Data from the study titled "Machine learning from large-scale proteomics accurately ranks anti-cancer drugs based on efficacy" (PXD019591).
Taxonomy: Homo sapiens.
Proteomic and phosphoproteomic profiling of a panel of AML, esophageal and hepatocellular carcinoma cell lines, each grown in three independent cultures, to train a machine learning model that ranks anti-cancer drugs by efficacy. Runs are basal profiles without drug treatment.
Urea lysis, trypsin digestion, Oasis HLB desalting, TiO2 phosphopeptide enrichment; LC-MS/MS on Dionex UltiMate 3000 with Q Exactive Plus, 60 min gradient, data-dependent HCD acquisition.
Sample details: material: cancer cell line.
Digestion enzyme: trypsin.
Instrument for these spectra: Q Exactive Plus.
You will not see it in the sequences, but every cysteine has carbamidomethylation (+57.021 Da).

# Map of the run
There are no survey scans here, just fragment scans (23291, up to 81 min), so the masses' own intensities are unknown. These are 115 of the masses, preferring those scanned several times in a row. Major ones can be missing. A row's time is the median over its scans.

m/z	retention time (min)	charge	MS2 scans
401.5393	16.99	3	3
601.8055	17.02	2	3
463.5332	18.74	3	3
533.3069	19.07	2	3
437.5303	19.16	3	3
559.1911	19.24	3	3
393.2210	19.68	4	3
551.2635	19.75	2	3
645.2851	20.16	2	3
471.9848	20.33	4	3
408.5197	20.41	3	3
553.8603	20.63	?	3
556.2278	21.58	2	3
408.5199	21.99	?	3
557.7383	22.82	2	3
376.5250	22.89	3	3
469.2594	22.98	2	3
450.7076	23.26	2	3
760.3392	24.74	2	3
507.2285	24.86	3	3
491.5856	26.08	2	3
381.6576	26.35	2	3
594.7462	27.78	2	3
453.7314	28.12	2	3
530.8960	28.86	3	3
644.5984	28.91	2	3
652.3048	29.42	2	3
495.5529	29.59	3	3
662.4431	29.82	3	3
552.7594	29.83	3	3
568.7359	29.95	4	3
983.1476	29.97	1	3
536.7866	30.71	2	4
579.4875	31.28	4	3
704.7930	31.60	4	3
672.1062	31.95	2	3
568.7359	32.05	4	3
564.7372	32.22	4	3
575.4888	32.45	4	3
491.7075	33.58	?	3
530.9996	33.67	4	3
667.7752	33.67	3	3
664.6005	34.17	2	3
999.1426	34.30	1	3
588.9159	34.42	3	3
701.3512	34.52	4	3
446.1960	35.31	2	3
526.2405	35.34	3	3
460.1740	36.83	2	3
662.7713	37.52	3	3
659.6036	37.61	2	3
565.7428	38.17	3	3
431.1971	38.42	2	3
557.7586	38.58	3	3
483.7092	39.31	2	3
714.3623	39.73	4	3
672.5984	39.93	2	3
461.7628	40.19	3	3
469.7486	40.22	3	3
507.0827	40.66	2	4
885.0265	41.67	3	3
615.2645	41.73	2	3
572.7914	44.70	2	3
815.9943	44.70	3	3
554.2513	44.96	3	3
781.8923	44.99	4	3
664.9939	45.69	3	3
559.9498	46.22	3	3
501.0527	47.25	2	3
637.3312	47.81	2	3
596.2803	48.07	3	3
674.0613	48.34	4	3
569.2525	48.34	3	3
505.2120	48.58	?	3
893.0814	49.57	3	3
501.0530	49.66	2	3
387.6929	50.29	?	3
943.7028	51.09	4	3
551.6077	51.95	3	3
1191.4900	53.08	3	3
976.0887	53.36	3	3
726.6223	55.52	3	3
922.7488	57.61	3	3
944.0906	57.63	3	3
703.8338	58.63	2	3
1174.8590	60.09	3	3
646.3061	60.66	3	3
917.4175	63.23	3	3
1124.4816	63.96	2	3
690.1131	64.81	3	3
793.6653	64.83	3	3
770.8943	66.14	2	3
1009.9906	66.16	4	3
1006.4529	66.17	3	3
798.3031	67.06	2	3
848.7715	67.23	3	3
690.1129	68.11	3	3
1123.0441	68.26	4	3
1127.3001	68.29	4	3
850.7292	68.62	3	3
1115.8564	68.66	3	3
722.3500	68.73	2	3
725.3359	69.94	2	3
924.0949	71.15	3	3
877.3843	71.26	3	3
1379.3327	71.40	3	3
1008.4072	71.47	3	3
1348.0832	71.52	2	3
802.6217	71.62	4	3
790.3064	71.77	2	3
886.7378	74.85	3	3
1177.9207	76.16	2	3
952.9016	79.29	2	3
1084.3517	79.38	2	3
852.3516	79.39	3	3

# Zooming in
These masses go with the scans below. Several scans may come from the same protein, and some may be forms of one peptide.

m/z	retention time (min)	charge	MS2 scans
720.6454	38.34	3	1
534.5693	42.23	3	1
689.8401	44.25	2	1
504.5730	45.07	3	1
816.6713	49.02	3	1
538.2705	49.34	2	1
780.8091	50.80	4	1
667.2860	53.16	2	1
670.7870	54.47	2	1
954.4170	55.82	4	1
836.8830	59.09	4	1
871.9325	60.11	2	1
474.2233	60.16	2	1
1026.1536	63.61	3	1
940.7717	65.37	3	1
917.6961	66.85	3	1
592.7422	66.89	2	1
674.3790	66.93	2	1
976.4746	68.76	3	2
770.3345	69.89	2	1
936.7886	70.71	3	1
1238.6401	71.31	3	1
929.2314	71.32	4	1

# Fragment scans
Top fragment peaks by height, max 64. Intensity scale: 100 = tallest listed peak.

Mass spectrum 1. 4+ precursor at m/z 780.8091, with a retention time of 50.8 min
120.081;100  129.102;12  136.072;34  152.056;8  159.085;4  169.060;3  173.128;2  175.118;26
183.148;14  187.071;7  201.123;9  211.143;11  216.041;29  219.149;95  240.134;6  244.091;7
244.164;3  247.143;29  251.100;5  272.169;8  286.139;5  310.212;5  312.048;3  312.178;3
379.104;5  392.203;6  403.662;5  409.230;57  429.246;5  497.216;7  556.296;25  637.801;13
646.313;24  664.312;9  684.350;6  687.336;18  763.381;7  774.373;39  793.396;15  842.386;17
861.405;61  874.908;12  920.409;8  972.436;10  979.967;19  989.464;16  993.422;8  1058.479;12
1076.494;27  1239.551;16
Best match: FVEGVDS[+79.9663]DYHDENMYYSQSSMFPHR
Certainty: 50%
Not ruled out: FVEGVDSDY[+79.9663]HDENMYYSQSSMFPHR (25%); FVEGVDSDYHDENMY[+79.9663]YSQSSMFPHR (10%)
Source protein: CCR4-NOT transcription complex subunit 2 (CNOT2, Q9NZN8)
Ion assignments, assuming the first: 120.081 -> imm. F; 169.060 -> int(EG-H2O); 175.118 -> y1; 187.071 -> int(EG); 219.149 -> a2; 244.091 -> int(EN); 247.143 -> b2; 251.100 -> int(YS); 286.139 -> int(VEG); 312.178 -> y2; 392.203 -> y3-NH3; 409.230 -> y3; 556.296 -> y4; 687.336 -> y5; 774.373 -> y6; 861.405 -> y7; 972.436 -> y8-NH3; 989.464 -> y8; 1058.479 -> y9-H2O; 1076.494 -> y9; 1239.551 -> y10

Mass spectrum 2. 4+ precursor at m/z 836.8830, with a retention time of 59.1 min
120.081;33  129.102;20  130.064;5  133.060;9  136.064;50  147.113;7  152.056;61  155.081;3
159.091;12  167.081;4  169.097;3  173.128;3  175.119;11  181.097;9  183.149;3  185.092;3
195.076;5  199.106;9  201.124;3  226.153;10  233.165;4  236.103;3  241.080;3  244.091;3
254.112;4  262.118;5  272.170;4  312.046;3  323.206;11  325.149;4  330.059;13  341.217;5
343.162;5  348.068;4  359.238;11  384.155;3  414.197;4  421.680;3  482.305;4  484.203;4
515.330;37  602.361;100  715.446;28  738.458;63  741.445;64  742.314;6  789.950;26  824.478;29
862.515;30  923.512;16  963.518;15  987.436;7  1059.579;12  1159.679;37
Best match: EEKDKDDQEWES[+79.9663]PS[+79.9663]PPKPTVFISGVIAR
Certainty: 90%
Source protein: Death-associated protein 1 (DAP, P51397)
Ion assignments: 120.081 -> imm. F; 159.091 -> imm. W; 173.128 -> int(TV-CO); 175.119 -> y1; 181.097 -> int(PT-H2O); 185.092 -> b3-H2O^2; 199.106 -> int(PT); 201.124 -> int(TV); 226.153 -> int(PK); 241.080 -> b2-H2O; 244.091 -> int(DQ); 323.206 -> int(PPK); 341.217 -> int(GVIA); 359.238 -> y3; 421.680 -> b7-H2O^2; 484.203 -> b4-H2O; 515.330 -> y5; 602.361 -> y6; 715.446 -> y7; 741.445 -> y14^2; 824.478 -> y16-H3PO4^2; 862.515 -> y8; 1159.679 -> y11

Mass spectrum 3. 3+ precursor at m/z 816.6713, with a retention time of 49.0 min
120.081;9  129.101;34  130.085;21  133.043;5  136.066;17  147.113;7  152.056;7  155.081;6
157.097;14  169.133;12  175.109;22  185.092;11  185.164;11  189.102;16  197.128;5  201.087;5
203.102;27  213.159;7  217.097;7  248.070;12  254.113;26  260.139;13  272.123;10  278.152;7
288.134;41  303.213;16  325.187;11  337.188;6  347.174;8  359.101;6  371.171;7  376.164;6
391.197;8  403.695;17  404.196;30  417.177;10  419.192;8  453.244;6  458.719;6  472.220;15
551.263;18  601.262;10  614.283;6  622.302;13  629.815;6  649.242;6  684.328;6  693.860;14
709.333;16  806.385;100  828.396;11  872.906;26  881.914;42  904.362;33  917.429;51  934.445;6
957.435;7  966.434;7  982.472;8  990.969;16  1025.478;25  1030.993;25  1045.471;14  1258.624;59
Best match: TTS[+79.9663]FAESCKPVQQPSAFGS[+79.9663]MK
Certainty: 80%
Not ruled out: TT[+79.9663]SFAESCKPVQQPSAFGS[+79.9663]MK (10%); T[+79.9663]TSFAESCKPVQQPSAFGS[+79.9663]MK (5%)
Source protein: Glycogen synthase kinase-3 beta (GSK3B, P49841)
Ion assignments, assuming the first: 120.081 -> imm. F; 129.101 -> y1-H2O; 130.085 -> y1-NH3; 133.043 -> imm. C(cam); 147.113 -> y1; 169.133 -> int(PV-CO); 175.109 -> a2; 185.092 -> b2-H2O; 197.128 -> int(PV); 201.087 -> int(AE); 203.102 -> b2; 248.070 -> int(SC); 272.123 -> b3-H3PO4; 278.152 -> y2; 325.187 -> int(PVQ); 347.174 -> y3-H3PO4; 376.164 -> int(SCK); 403.695 -> y8-H3PO4^2; 404.196 -> y4-H3PO4; 419.192 -> b4-H3PO4; 453.244 -> int(PVQQ); 551.263 -> y5-H3PO4; 622.302 -> y6-H3PO4; 629.815 -> y12-H3PO4^2; 649.242 -> y5; 693.860 -> y13-H3PO4^2; 709.333 -> y7-H3PO4; 806.385 -> y8-H3PO4; 881.914 -> y16-H3PO4^2; 904.362 -> y8; 917.429 -> y17-H3PO4^2; 934.445 -> y9-H3PO4; 966.434 -> y17^2; 990.969 -> y18-H3PO4^2; 1258.624 -> y12-H3PO4

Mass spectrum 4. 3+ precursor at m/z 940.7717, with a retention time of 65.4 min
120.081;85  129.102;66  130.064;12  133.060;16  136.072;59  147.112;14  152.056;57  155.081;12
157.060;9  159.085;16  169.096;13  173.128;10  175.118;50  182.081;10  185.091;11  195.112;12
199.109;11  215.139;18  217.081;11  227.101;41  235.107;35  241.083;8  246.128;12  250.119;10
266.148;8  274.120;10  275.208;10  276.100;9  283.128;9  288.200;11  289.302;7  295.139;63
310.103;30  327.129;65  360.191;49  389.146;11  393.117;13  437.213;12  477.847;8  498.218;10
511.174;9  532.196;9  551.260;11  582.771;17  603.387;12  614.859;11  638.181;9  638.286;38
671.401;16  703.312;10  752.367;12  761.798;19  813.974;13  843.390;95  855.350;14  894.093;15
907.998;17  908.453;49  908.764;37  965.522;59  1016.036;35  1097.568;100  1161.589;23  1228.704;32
Best match: DSS[+79.9663]QEYTDSTGIDLHEFLVNTLKK
Certainty: 50%
Not ruled out: DS[+79.9663]SQEYTDSTGIDLHEFLVNTLKK (40%)
Source protein: R3H domain-containing protein 2 (R3HDM2, Q9Y2K5)
Ion assignments, assuming the first: 120.081 -> imm. F; 129.102 -> y1-H2O; 147.112 -> y1; 275.208 -> y2; 603.387 -> y5; 614.859 -> y10^2; 671.401 -> y11^2; 813.974 -> y14^2; 907.998 -> y16^2; 965.522 -> y17^2; 1016.036 -> y18^2; 1097.568 -> y19^2; 1228.704 -> y10

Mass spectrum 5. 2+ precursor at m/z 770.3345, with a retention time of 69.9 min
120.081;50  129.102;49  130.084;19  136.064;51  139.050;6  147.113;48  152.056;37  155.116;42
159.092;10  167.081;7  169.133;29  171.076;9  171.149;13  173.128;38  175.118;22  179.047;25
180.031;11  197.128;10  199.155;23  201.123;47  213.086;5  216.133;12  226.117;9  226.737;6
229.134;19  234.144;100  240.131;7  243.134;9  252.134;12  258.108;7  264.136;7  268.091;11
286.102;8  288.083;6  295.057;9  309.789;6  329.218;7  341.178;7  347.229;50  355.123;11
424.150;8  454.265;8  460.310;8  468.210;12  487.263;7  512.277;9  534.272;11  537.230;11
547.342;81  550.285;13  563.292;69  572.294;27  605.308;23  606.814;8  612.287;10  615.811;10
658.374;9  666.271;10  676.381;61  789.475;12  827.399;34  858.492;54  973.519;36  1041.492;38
Best match: LSS[+79.9663]TDS[+79.9663]LESLLSK
Certainty: 70%
Not ruled out: LSST[+79.9663]DS[+79.9663]LESLLSK (15%); LS[+79.9663]STDS[+79.9663]LESLLSK (15%)
Source protein: Isoform 2 of HBS1-like protein (HBS1L, Q9Y450-2)
Ion assignments, assuming the first: 129.102 -> y1-H2O; 130.084 -> y1-NH3; 147.113 -> y1; 173.128 -> a2; 201.123 -> b2; 216.133 -> y2-H2O; 234.144 -> y2; 243.134 -> int(LE); 329.218 -> y3-H2O; 347.229 -> y3; 460.310 -> y4; 487.263 -> y9-H3PO4^2; 547.342 -> y5; 658.374 -> y6-H2O; 676.381 -> y6; 789.475 -> y7; 858.492 -> y8-H3PO4; 973.519 -> y9-H3PO4

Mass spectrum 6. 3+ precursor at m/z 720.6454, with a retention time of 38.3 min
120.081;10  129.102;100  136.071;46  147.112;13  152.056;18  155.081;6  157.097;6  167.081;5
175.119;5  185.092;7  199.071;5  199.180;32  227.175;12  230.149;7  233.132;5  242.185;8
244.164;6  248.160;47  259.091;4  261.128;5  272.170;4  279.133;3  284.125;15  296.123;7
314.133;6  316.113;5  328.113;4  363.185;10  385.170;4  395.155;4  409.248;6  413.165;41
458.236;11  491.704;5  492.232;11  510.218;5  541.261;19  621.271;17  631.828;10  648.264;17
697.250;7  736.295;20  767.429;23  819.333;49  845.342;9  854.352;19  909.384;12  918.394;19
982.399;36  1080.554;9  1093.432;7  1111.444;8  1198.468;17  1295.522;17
Best match: LLKPGEEPSEYT[+79.9663]DEEDTK
Certainty: 99%
Source protein: Membrane-associated progesterone receptor component 2 (PGRMC2, O15173)
Ion assignments: 129.102 -> y1-H2O; 147.112 -> y1; 155.081 -> int(PG); 157.097 -> int(PS-CO); 167.081 -> int(PS-H2O); 185.092 -> int(PS); 199.180 -> a2; 227.175 -> b2; 230.149 -> y2-H2O; 242.185 -> int(LK); 248.160 -> y2; 259.091 -> int(EE); 284.125 -> int(PGE); 296.123 -> int(EPS-H2O); 314.133 -> int(EPS); 316.113 -> int(GEE); 363.185 -> y3; 413.165 -> int(PGEE); 491.704 -> y8-H3PO4^2; 492.232 -> y4; 510.218 -> int(PGEEP); 621.271 -> y5; 648.264 -> y11-H3PO4^2; 697.250 -> y11^2; 736.295 -> y6; 767.429 -> b7; 819.333 -> y7-H3PO4; 854.352 -> y15-H3PO4^2; 918.394 -> y16-H3PO4^2; 982.399 -> y8-H3PO4; 1080.554 -> b10; 1111.444 -> y9-H3PO4; 1198.468 -> y10-H3PO4; 1295.522 -> y11-H3PO4

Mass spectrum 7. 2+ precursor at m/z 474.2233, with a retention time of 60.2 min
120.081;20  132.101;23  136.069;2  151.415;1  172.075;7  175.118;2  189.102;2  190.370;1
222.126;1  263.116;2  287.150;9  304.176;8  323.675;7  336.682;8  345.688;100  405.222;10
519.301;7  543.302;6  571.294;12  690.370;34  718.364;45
Best match: FRTPS[+79.9663]FL
Certainty: 98%
Source protein: Gamma-adducin (ADD3, Q9UEY8) (or a close relative)
Ion assignments: 120.081 -> imm. F; 132.101 -> y1; 287.150 -> b2-NH3; 304.176 -> b2; 405.222 -> b3; 571.294 -> b5-H3PO4; 718.364 -> b6-H3PO4

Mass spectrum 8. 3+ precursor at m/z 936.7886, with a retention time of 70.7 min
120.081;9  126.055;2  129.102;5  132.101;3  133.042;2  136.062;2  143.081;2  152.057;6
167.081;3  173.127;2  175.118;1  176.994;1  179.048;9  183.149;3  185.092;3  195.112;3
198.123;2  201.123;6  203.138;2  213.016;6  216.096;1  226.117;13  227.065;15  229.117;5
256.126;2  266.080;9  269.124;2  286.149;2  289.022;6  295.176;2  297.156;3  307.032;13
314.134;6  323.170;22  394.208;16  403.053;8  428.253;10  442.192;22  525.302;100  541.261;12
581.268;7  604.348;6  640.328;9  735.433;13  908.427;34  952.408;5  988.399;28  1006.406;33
Best match: ERPES[+79.9663]PMVPSEQVVEEAVPLPPQAL
Certainty: 90%
Source protein: FK506-binding protein 15 (FKBP15, Q5T1M5)
Ion assignments: 132.101 -> y1; 167.081 -> int(PS-H2O); 185.092 -> int(PS); 195.112 -> int(PP); 198.123 -> int(PQ-CO); 201.123 -> int(VE-CO); 203.138 -> y2; 226.117 -> int(PQ); 229.117 -> int(VE); 269.124 -> b2-NH3; 286.149 -> b2; 297.156 -> int(PQA); 314.134 -> int(PSE); 323.170 -> int(PPQ); 394.208 -> int(PPQA); 428.253 -> y4; 442.192 -> int(PSEQ); 525.302 -> y5; 541.261 -> int(PSEQV); 581.268 -> b5-H3PO4; 640.328 -> int(PSEQVV); 735.433 -> y7; 908.427 -> b8-H3PO4; 952.408 -> b16^2; 988.399 -> b8-H2O; 1006.406 -> b8

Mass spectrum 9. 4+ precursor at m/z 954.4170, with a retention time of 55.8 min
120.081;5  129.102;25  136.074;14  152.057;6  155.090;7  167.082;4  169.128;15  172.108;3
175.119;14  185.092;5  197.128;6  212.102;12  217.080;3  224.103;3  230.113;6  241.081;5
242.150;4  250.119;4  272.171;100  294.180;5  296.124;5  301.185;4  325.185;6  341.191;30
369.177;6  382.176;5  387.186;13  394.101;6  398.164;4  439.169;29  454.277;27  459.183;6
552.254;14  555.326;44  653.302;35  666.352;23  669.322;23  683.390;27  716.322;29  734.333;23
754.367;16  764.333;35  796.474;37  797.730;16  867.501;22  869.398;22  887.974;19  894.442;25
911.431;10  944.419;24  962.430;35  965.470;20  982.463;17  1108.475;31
Best match: EKEPSYPMPVQETQAPES[+79.9663]PGENSEQALQTLS[+79.9663]PR
Certainty: 65%
Not ruled out: EKEPSYPMPVQET[+79.9663]QAPESPGENSEQALQTLS[+79.9663]PR (15%); EKEPSYPMPVQETQAPESPGENS[+79.9663]EQALQTLS[+79.9663]PR (10%)
Source protein: Mitochondrial antiviral-signaling protein (MAVS, Q7Z434)
Ion assignments, assuming the first: 136.074 -> imm. Y; 175.119 -> y1; 185.092 -> b3-H2O^2; 197.128 -> int(PV); 212.102 -> int(TQ-H2O); 217.080 -> int(SE); 230.113 -> int(TQ); 242.150 -> int(LQ); 272.171 -> y2; 325.185 -> int(PVQ); 341.191 -> y3-H3PO4; 369.177 -> b3-H2O; 382.176 -> y6-H2O^2; 387.186 -> b3; 394.101 -> int(PES[+79.9663]); 398.164 -> int(PGEN); 439.169 -> y3; 454.277 -> y4-H3PO4; 459.183 -> int(NSEQ); 552.254 -> y4; 555.326 -> y5-H3PO4; 653.302 -> y5; 683.390 -> y6-H3PO4; 716.322 -> b6-H2O; 734.333 -> b6; 764.333 -> y6-NH3; 796.474 -> y7-H3PO4; 867.501 -> y8-H3PO4; 894.442 -> y7; 944.419 -> b8-H2O; 962.430 -> b8; 965.470 -> y8

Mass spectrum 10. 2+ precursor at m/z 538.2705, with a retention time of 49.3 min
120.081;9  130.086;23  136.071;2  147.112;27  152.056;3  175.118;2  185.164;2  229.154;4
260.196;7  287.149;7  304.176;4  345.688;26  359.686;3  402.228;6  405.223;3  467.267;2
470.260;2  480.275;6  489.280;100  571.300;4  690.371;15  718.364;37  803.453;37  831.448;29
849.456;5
Against scan 7, the neutral mass is about 128.09 Da heavier. Recurring here: scan 7's b2 and b3. Moved by the same mass: that scan's y1 to 260.196 (y2 here).
Best match: FRTPS[+79.9663]FLK
Certainty: 85%
Not ruled out: FRT[+79.9663]PSFLK (5%)
Source protein: Gamma-adducin (ADD3, Q9UEY8) (or a close relative)
Ion assignments, assuming the first: 120.081 -> imm. F; 130.086 -> y1-NH3; 147.112 -> y1; 260.196 -> y2; 287.149 -> b2-NH3; 304.176 -> b2; 359.686 -> b6-H3PO4^2; 405.223 -> b3; 489.280 -> p-H3PO4^2; 571.300 -> b5-H3PO4; 718.364 -> b6-H3PO4; 831.448 -> b7-H3PO4

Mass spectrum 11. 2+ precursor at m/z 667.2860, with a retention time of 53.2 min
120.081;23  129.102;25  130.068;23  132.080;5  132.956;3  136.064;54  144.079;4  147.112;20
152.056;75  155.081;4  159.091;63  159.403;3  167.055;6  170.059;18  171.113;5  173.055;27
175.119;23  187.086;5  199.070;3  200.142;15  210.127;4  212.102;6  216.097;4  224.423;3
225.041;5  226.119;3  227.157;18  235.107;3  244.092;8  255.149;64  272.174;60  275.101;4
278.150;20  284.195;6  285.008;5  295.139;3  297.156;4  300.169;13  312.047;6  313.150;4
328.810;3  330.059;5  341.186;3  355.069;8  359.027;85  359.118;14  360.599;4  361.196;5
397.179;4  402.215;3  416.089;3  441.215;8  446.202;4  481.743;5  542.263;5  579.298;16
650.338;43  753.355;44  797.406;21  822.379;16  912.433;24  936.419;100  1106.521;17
Best match: WLNS[+79.9663]PNTYMK
Certainty: 99%
Source protein: Gamma-adducin (ADD3, Q9UEY8)
Ion assignments: 129.102 -> y1-H2O; 147.112 -> y1; 159.091 -> imm. W; 272.174 -> a2; 278.150 -> y2; 295.139 -> int(PNT-H2O); 300.169 -> b2; 313.150 -> int(PNT); 441.215 -> y3; 542.263 -> y4; 753.355 -> y6; 822.379 -> y7-H3PO4; 936.419 -> y8-H3PO4

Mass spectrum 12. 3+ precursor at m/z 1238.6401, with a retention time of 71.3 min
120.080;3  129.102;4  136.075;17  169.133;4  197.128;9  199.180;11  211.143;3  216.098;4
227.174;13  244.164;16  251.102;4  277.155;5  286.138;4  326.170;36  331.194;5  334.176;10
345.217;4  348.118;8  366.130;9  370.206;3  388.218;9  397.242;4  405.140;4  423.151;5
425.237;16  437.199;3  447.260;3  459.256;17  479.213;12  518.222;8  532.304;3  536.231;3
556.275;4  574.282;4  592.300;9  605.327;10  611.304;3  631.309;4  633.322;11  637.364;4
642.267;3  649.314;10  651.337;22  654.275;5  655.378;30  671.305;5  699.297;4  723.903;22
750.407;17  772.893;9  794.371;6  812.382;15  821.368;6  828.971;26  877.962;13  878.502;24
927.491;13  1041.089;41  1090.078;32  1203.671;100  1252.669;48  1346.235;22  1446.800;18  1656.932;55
Best match: LLYSDYGIGEVPVEPLDVPLPSTIRPAS[+79.9663]PVAGSPK
Certainty: 80%
Not ruled out: LLYSDYGIGEVPVEPLDVPLPS[+79.9663]TIRPASPVAGSPK (5%)
Source protein: Bifunctional coenzyme A synthase (COASY, Q13057)
Ion assignments, assuming the first: 129.102 -> y1-H2O; 136.075 -> imm. Y; 169.133 -> int(VP-CO); 197.128 -> int(VP); 199.180 -> a2; 211.143 -> int(PL); 216.098 -> int(AGS); 227.174 -> b2; 244.164 -> y2; 251.102 -> int(YS); 277.155 -> int(LY); 286.138 -> int(GEV); 326.170 -> int(EVP); 331.194 -> y3; 334.176 -> int(YGI); 348.118 -> int(YSD-H2O); 366.130 -> int(YSD); 370.206 -> y4-H2O; 388.218 -> y4; 423.151 -> int(SDYG); 425.237 -> int(EVPV); 459.256 -> y5; 479.213 -> int(LYSD); 574.282 -> b5-H2O; 592.300 -> b5; 637.364 -> y7-H2O; 651.337 -> int(PVEPLD); 655.378 -> y7; 723.903 -> y15-H3PO4^2; 772.893 -> y15^2; 794.371 -> b7-H2O; 812.382 -> b7; 828.971 -> y17-H3PO4^2; 877.962 -> y17^2; 878.502 -> y18-H3PO4^2; 927.491 -> y18^2; 1041.089 -> y21-H3PO4^2; 1090.078 -> y21^2; 1203.671 -> y24-H3PO4^2; 1252.669 -> y24^2; 1346.235 -> y27-H3PO4^2; 1656.932 -> y17-H3PO4

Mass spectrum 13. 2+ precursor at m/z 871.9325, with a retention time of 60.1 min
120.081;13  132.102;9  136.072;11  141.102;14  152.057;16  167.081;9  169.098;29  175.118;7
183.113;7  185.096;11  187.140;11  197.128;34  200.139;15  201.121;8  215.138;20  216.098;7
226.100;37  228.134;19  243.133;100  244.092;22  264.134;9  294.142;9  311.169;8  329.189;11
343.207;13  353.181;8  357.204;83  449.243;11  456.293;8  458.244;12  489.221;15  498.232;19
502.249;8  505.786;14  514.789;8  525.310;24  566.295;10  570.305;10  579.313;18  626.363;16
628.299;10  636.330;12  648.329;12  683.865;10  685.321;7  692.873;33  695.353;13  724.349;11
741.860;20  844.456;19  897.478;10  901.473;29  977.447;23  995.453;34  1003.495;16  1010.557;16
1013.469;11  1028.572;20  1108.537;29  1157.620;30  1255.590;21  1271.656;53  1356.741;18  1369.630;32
Best match: VSRLS[+79.9663]TSTTIENIEI
Certainty: 75%
Not ruled out: VSRLST[+79.9663]STTIENIEI (10%); VSRLSTS[+79.9663]TTIENIEI (5%)
Source protein: Gamma-adducin (ADD3, Q9UEY8)
Ion assignments, assuming the first: 132.102 -> y1; 169.098 -> b2-H2O; 197.128 -> int(TI-H2O); 200.139 -> int(NI-CO); 215.138 -> int(TI); 216.098 -> int(EN-CO); 228.134 -> int(NI); 243.133 -> y2-H2O; 244.092 -> int(EN); 343.207 -> b3; 357.204 -> b7-H3PO4^2; 456.293 -> b4; 458.244 -> b9-H3PO4^2; 498.232 -> b9-H2O^2; 514.789 -> b10-H3PO4^2; 525.310 -> b5-H3PO4; 579.313 -> b11-H3PO4^2; 626.363 -> b6-H3PO4; 628.299 -> b11^2; 636.330 -> b12-H3PO4^2; 685.321 -> b12^2; 692.873 -> b13-H3PO4^2; 741.860 -> b13^2; 995.453 -> b9-H2O; 1013.469 -> b9; 1028.572 -> b10-H3PO4; 1108.537 -> b10-H2O; 1157.620 -> b11-H3PO4; 1255.590 -> b11; 1271.656 -> b12-H3PO4; 1369.630 -> b12

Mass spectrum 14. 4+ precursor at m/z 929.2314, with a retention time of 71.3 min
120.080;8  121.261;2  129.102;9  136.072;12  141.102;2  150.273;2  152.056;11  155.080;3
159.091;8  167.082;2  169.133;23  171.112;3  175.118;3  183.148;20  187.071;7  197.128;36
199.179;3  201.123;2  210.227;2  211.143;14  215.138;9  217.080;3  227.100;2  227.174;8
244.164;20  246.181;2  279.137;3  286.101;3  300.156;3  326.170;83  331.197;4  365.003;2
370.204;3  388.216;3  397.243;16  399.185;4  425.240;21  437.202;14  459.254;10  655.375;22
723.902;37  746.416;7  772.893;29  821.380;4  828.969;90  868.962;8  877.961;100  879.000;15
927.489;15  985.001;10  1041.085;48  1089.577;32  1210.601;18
Best match: LLYSDYGIGEVPVEPLDVPLPSTIRPAS[+79.9663]PVAGSPK
Certainty: 75%
Not ruled out: LLYSDYGIGEVPVEPLDVPLPS[+79.9663]TIRPASPVAGSPK (10%)
Source protein: Bifunctional coenzyme A synthase (COASY, Q13057)
Ion assignments, assuming the first: 129.102 -> y1-H2O; 169.133 -> int(VP-CO); 171.112 -> int(GI); 183.148 -> int(PL-CO); 187.071 -> int(GE); 197.128 -> int(VP); 199.179 -> a2; 211.143 -> int(PL); 215.138 -> int(TI); 227.100 -> int(EP); 227.174 -> b2; 244.164 -> y2; 300.156 -> int(IGE); 326.170 -> int(EVP); 331.197 -> y3; 370.204 -> y4-H2O; 388.216 -> y4; 425.240 -> int(EVPV); 459.254 -> y5; 655.375 -> y7; 723.902 -> y15-H3PO4^2; 772.893 -> y15^2; 828.969 -> y17-H3PO4^2; 868.962 -> y17-H2O^2; 877.961 -> y17^2; 927.489 -> y18^2; 985.001 -> y19^2; 1041.085 -> y21-H3PO4^2; 1210.601 -> b11

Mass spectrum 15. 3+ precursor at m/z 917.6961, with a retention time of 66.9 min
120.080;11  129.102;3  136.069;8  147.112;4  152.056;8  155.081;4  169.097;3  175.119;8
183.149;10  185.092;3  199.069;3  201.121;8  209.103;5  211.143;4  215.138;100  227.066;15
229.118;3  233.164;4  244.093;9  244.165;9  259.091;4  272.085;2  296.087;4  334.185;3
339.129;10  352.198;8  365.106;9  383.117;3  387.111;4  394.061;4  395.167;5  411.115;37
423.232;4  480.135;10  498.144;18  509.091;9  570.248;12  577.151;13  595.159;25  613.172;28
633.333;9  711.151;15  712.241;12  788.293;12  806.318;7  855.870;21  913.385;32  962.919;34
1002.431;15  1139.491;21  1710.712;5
Best match: QDS[+79.9663]DSDVVDIEEAEHDFMGEAHPV
Certainty: 80%
Not ruled out: QDSDS[+79.9663]DVVDIEEAEHDFMGEAHPV (10%)
Source protein: Calmodulin-regulated spectrin-associated protein 1 (CAMSAP1, Q5T5Y3)
Ion assignments, assuming the first: 120.080 -> imm. F; 201.121 -> int(DI-CO); 209.103 -> int(AH); 215.138 -> y2; 227.066 -> b2-NH3; 229.118 -> int(DI); 244.093 -> b2; 259.091 -> int(EE); 334.185 -> y3-H2O; 352.198 -> y3; 394.061 -> b3-NH3; 395.167 -> int(GEAH); 423.232 -> y4; 509.091 -> b4-NH3; 570.248 -> y10^2; 711.151 -> b6-NH3; 855.870 -> y15^2; 913.385 -> y16^2; 962.919 -> y17^2; 1002.431 -> y9; 1139.491 -> y10

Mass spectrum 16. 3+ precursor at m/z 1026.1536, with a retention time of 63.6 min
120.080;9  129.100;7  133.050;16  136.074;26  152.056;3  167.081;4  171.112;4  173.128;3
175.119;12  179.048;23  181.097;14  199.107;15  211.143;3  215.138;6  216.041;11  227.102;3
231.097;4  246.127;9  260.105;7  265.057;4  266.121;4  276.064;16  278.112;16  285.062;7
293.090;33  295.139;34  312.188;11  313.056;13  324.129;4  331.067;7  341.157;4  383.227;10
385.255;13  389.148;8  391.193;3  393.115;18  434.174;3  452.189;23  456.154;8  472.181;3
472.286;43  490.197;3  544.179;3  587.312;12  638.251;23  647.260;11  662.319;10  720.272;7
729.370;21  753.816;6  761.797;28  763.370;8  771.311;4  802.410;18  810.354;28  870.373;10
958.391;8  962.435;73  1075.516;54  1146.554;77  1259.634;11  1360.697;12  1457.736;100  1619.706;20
Best match: ADHQPLTEASY[+79.9663]VNLPTIALCNTDSPLR
Certainty: 95%
Source protein: Small ribosomal subunit protein uS2B (RPSA2, A0A8I5KQE6) (or a close relative)
Ion assignments: 136.074 -> imm. Y; 171.112 -> int(PT-CO); 175.119 -> y1; 181.097 -> int(PT-H2O); 199.107 -> int(PT); 211.143 -> int(PL); 215.138 -> int(LT); 216.041 -> imm. Y(ph); 231.097 -> int(TE); 266.121 -> b5-H2O^2; 312.188 -> int(PLT); 313.056 -> int(SY[+79.9663]-H2O); 324.129 -> b3; 331.067 -> int(SY[+79.9663]); 383.227 -> int(PTIA); 385.255 -> y3; 434.174 -> b4-H2O; 452.189 -> b4; 472.286 -> y4; 544.179 -> int(SY[+79.9663]VN); 587.312 -> y5; 638.251 -> b11-H2O^2; 647.260 -> b11^2; 662.319 -> b6; 729.370 -> y13^2; 753.816 -> b13^2; 763.370 -> b7; 802.410 -> y7; 810.354 -> b14^2; 962.435 -> y8; 1075.516 -> y9; 1146.554 -> y10; 1259.634 -> y11; 1360.697 -> y12; 1457.736 -> y13; 1619.706 -> b14

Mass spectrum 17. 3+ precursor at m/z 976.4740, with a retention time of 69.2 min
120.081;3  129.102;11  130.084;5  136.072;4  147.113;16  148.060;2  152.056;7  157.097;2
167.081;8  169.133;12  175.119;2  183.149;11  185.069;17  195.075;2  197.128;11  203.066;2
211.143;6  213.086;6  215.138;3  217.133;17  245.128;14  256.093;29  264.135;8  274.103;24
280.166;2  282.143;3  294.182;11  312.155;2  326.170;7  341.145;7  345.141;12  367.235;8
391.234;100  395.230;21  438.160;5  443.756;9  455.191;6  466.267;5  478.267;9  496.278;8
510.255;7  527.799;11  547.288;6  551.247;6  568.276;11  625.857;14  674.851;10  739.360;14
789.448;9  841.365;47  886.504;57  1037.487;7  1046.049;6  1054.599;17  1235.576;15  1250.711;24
Best match: DSAAPSPIPGADNLSADPVVS[+79.9663]PPTSIPFK
Certainty: 90%
Source protein: FK506-binding protein 15 (FKBP15, Q5T1M5)
Ion assignments: 120.081 -> imm. F; 129.102 -> y1-H2O; 130.084 -> y1-NH3; 147.113 -> y1; 169.133 -> int(PV-CO); 183.149 -> int(PI-CO); 197.128 -> int(PV); 203.066 -> b2; 211.143 -> int(PI); 213.086 -> int(DP); 217.133 -> int(PF-CO); 245.128 -> int(PF); 256.093 -> b3-H2O; 264.135 -> int(PSP-H2O); 274.103 -> b3; 282.143 -> int(PSP); 294.182 -> y2; 312.155 -> int(DPV); 341.145 -> int(PGAD); 345.141 -> b4; 391.234 -> y3; 395.230 -> y7^2; 443.756 -> y8^2; 455.191 -> int(PGADN); 478.267 -> y9-H3PO4^2; 496.278 -> int(PPTSI); 527.799 -> y10-H3PO4^2; 568.276 -> y10-NH3^2; 625.857 -> y12-H3PO4^2; 674.851 -> y12^2; 739.360 -> b8; 789.448 -> y7; 886.504 -> y8; 1046.049 -> y21-H3PO4^2; 1054.599 -> y10-H3PO4; 1250.711 -> y12-H3PO4

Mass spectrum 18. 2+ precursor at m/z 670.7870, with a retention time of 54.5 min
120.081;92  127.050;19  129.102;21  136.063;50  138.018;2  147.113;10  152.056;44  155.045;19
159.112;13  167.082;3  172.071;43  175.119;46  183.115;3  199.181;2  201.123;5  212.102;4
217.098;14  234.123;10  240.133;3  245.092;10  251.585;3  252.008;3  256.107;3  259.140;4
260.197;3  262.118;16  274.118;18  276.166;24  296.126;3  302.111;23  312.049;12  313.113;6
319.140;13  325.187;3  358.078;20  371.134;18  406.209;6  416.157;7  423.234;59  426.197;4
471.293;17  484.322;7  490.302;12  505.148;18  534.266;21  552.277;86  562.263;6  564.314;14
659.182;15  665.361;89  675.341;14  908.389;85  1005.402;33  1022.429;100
Best match: GNFNY[+79.9663]IEFTR
Certainty: 99%
Source protein: Myosin regulatory light chain 12A (MYL12A, P19105) (or a close relative)
Ion assignments: 120.081 -> imm. F; 155.045 -> b2-NH3; 172.071 -> b2; 175.119 -> y1; 234.123 -> int(NF-CO); 259.140 -> y2-NH3; 262.118 -> int(NF); 276.166 -> y2; 302.111 -> b3-NH3; 319.140 -> b3; 358.078 -> int(NY[+79.9663]); 406.209 -> y3-NH3; 416.157 -> b4-NH3; 423.234 -> y3; 505.148 -> int(FNY[+79.9663]); 534.266 -> y4-H2O; 552.277 -> y4; 659.182 -> b5-NH3; 665.361 -> y5; 908.389 -> y6; 1005.402 -> y7-NH3; 1022.429 -> y7

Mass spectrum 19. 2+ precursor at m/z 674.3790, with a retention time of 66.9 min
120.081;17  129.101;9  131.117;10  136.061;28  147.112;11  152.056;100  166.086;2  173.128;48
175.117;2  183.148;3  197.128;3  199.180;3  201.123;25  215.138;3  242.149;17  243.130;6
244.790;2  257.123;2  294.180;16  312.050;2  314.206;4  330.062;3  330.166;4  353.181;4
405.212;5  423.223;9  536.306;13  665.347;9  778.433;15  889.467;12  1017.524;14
Best match: SILQQLEIEFK
Certainty: 99%
Source protein: Eukaryotic initiation factor 4A-II (EIF4A2, Q14240)
Ion assignments: 120.081 -> imm. F; 129.101 -> y1-H2O; 147.112 -> y1; 173.128 -> a2; 201.123 -> b2; 242.149 -> int(LQ); 257.123 -> int(QQ); 294.180 -> y2; 314.206 -> b3; 405.212 -> y3-H2O; 423.223 -> y3; 536.306 -> y4; 665.347 -> y5; 778.433 -> y6; 889.467 -> y7-NH3; 1017.524 -> y8-NH3

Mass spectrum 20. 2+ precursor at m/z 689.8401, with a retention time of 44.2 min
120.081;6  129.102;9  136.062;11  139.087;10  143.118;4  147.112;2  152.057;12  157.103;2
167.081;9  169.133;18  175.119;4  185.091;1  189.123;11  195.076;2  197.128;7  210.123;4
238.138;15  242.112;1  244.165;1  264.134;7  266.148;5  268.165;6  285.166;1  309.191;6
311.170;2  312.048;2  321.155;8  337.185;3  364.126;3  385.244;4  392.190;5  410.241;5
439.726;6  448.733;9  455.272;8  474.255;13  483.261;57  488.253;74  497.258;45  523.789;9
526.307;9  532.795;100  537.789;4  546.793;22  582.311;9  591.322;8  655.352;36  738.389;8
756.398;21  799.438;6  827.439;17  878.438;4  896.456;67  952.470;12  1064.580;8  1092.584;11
Best match: RQGLAETAS[+79.9663]PVAV
Certainty: 99%
Source protein: Pericentriolar material 1 protein (PCM1, Q15154)
Ion assignments: 189.123 -> y2; 268.165 -> int(PVA); 285.166 -> b2; 364.126 -> int(S[+79.9663]PV); 385.244 -> y4; 448.733 -> b9-H3PO4^2; 455.272 -> b4; 497.258 -> b10-H3PO4^2; 526.307 -> b5; 546.793 -> b11-H3PO4^2; 582.311 -> b12-H3PO4^2; 655.352 -> b6; 738.389 -> b7-H2O; 756.398 -> b7; 799.438 -> a8; 827.439 -> b8; 896.456 -> b9-H3PO4; 1092.584 -> b11-H3PO4

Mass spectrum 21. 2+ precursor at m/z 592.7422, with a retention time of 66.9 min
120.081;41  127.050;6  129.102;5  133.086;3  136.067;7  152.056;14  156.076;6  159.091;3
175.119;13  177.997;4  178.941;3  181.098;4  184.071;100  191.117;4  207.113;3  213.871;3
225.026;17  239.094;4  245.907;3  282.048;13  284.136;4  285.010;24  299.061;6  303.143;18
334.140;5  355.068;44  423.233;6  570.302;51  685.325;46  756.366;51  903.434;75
Best match: S[+79.9663]GGFADFFTR
Certainty: 99%
Source protein: TBC1 domain family member 12 (TBC1D12, O60347)
Ion assignments: 120.081 -> imm. F; 127.050 -> b2-H3PO4; 175.119 -> y1; 184.071 -> b3-H3PO4; 225.026 -> b2; 282.048 -> b3; 334.140 -> int(FAD); 423.233 -> y3; 570.302 -> y4; 685.325 -> y5; 756.366 -> y6; 903.434 -> y7

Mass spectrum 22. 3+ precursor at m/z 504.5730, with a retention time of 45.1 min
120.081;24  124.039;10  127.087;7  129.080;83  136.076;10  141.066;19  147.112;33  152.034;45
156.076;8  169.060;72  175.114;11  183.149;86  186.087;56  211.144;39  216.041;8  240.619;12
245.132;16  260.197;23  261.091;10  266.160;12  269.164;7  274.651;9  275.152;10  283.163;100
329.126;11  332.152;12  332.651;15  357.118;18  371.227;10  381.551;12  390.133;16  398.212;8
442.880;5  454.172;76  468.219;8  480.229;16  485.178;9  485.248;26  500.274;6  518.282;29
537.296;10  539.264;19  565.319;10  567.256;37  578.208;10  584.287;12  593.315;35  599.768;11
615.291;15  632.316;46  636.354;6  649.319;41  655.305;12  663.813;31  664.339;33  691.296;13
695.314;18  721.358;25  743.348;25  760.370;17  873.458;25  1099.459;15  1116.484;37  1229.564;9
Best match: GQPIY[+79.9663]IQFSNHK
Certainty: 99%
Source protein: Polypyrimidine tract-binding protein 1 (PTBP1, P26599)
Ion assignments: 120.081 -> imm. F; 136.076 -> imm. Y; 147.112 -> y1; 169.060 -> b2-NH3; 186.087 -> b2; 216.041 -> imm. Y(ph); 266.160 -> y2-H2O; 398.212 -> y3; 442.880 -> y10^3; 454.172 -> int(PIY[+79.9663]); 468.219 -> y4-NH3; 485.178 -> int(Y[+79.9663]IQ); 485.248 -> y4; 567.256 -> int(PIY[+79.9663]I); 615.291 -> y9^2; 632.316 -> y5; 655.305 -> y10-NH3^2; 663.813 -> y10^2; 695.314 -> int(PIY[+79.9663]IQ); 743.348 -> y6-NH3; 760.370 -> y6; 873.458 -> y7; 1099.459 -> y8-NH3; 1116.484 -> y8; 1229.564 -> y9

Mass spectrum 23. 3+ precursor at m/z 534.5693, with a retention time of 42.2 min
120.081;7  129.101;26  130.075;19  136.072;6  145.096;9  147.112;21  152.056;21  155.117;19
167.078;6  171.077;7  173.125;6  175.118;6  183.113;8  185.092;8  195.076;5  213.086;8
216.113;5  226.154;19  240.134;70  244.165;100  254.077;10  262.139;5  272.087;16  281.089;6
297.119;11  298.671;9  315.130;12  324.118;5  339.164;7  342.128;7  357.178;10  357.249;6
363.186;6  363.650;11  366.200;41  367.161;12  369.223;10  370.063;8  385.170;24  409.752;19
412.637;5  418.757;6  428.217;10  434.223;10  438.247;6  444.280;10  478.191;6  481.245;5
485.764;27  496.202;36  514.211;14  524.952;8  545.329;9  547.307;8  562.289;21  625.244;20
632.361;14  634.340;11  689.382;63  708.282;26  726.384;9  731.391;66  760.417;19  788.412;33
Best match: S[+79.9663]SDLEETAGSTSIPK
Certainty: 55%
Not ruled out: SS[+79.9663]DLEETAGSTSIPK (40%)
Source protein: Nucleolar protein 56 (NOP56, O00567)
Ion assignments, assuming the first: 129.101 -> y1-H2O; 147.112 -> y1; 226.154 -> y2-H2O; 244.165 -> y2; 272.087 -> b3-H3PO4; 357.249 -> y3; 370.063 -> b3; 385.170 -> b4-H3PO4; 444.280 -> y4; 514.211 -> b5-H3PO4; 545.329 -> y5; 632.361 -> y6; 689.382 -> y7; 760.417 -> y8

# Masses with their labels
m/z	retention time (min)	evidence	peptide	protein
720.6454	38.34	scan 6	LLKPGEEPSEYT[+79.9663]DEEDTK	PGRMC2
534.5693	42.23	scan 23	S[+79.9663]SDLEETAGSTSIPK (site uncertain)	NOP56
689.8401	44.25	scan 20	RQGLAETAS[+79.9663]PVAV	PCM1
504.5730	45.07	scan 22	GQPIY[+79.9663]IQFSNHK	PTBP1
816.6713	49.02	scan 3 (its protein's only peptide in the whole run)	TTS[+79.9663]FAESCKPVQQPSAFGS[+79.9663]MK (site uncertain)	GSK3B (rests on one peptide)
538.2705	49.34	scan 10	FRTPS[+79.9663]FLK (site uncertain)	ADD3 (or a close relative)
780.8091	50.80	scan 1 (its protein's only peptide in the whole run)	FVEGVDS[+79.9663]DYHDENMYYSQSSMFPHR (site uncertain)	CNOT2 (rests on one peptide)
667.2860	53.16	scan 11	WLNS[+79.9663]PNTYMK	ADD3
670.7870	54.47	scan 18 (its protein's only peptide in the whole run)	GNFNY[+79.9663]IEFTR	MYL12A (or a close relative) (rests on one peptide)
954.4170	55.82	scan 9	EKEPSYPMPVQETQAPES[+79.9663]PGENSEQALQTLS[+79.9663]PR (site uncertain)	MAVS
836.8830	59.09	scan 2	EEKDKDDQEWES[+79.9663]PS[+79.9663]PPKPTVFISGVIAR	DAP
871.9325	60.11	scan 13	VSRLS[+79.9663]TSTTIENIEI (site uncertain)	ADD3
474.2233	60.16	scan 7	FRTPS[+79.9663]FL	ADD3 (or a close relative)
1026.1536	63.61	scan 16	ADHQPLTEASY[+79.9663]VNLPTIALCNTDSPLR	RPSA2 (or a close relative)
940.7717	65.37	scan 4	DSS[+79.9663]QEYTDSTGIDLHEFLVNTLKK (site uncertain)	R3HDM2
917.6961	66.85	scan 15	QDS[+79.9663]DSDVVDIEEAEHDFMGEAHPV (site uncertain)	CAMSAP1
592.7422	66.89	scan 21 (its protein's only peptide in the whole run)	S[+79.9663]GGFADFFTR	TBC1D12 (rests on one peptide)
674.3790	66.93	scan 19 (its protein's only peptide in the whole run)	SILQQLEIEFK	EIF4A2 (rests on one peptide)
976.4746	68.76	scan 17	DSAAPSPIPGADNLSADPVVS[+79.9663]PPTSIPFK	FKBP15
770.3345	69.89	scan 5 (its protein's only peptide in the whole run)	LSS[+79.9663]TDS[+79.9663]LESLLSK (site uncertain)	HBS1L (rests on one peptide)
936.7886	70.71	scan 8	ERPES[+79.9663]PMVPSEQVVEEAVPLPPQAL	FKBP15
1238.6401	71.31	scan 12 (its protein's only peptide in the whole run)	LLYSDYGIGEVPVEPLDVPLPSTIRPAS[+79.9663]PVAGSPK (site uncertain)	COASY (rests on one peptide)
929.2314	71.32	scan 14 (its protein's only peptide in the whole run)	LLYSDYGIGEVPVEPLDVPLPSTIRPAS[+79.9663]PVAGSPK (site uncertain)	COASY (rests on one peptide)

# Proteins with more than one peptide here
- Scans 7, 10, 11 and 13: 4 peptides of Gamma-adducin (ADD3, Q9UEY8). These scans cover residues 439-448, 646-660 and 689-696 of its 706 residues. 2 of the peptides could also come from a close relative.
- Scans 8 and 17: 2 peptides of FK506-binding protein 15 (FKBP15, Q5T1M5). These scans cover residues 306-334 and 975-999 of its 1219 residues.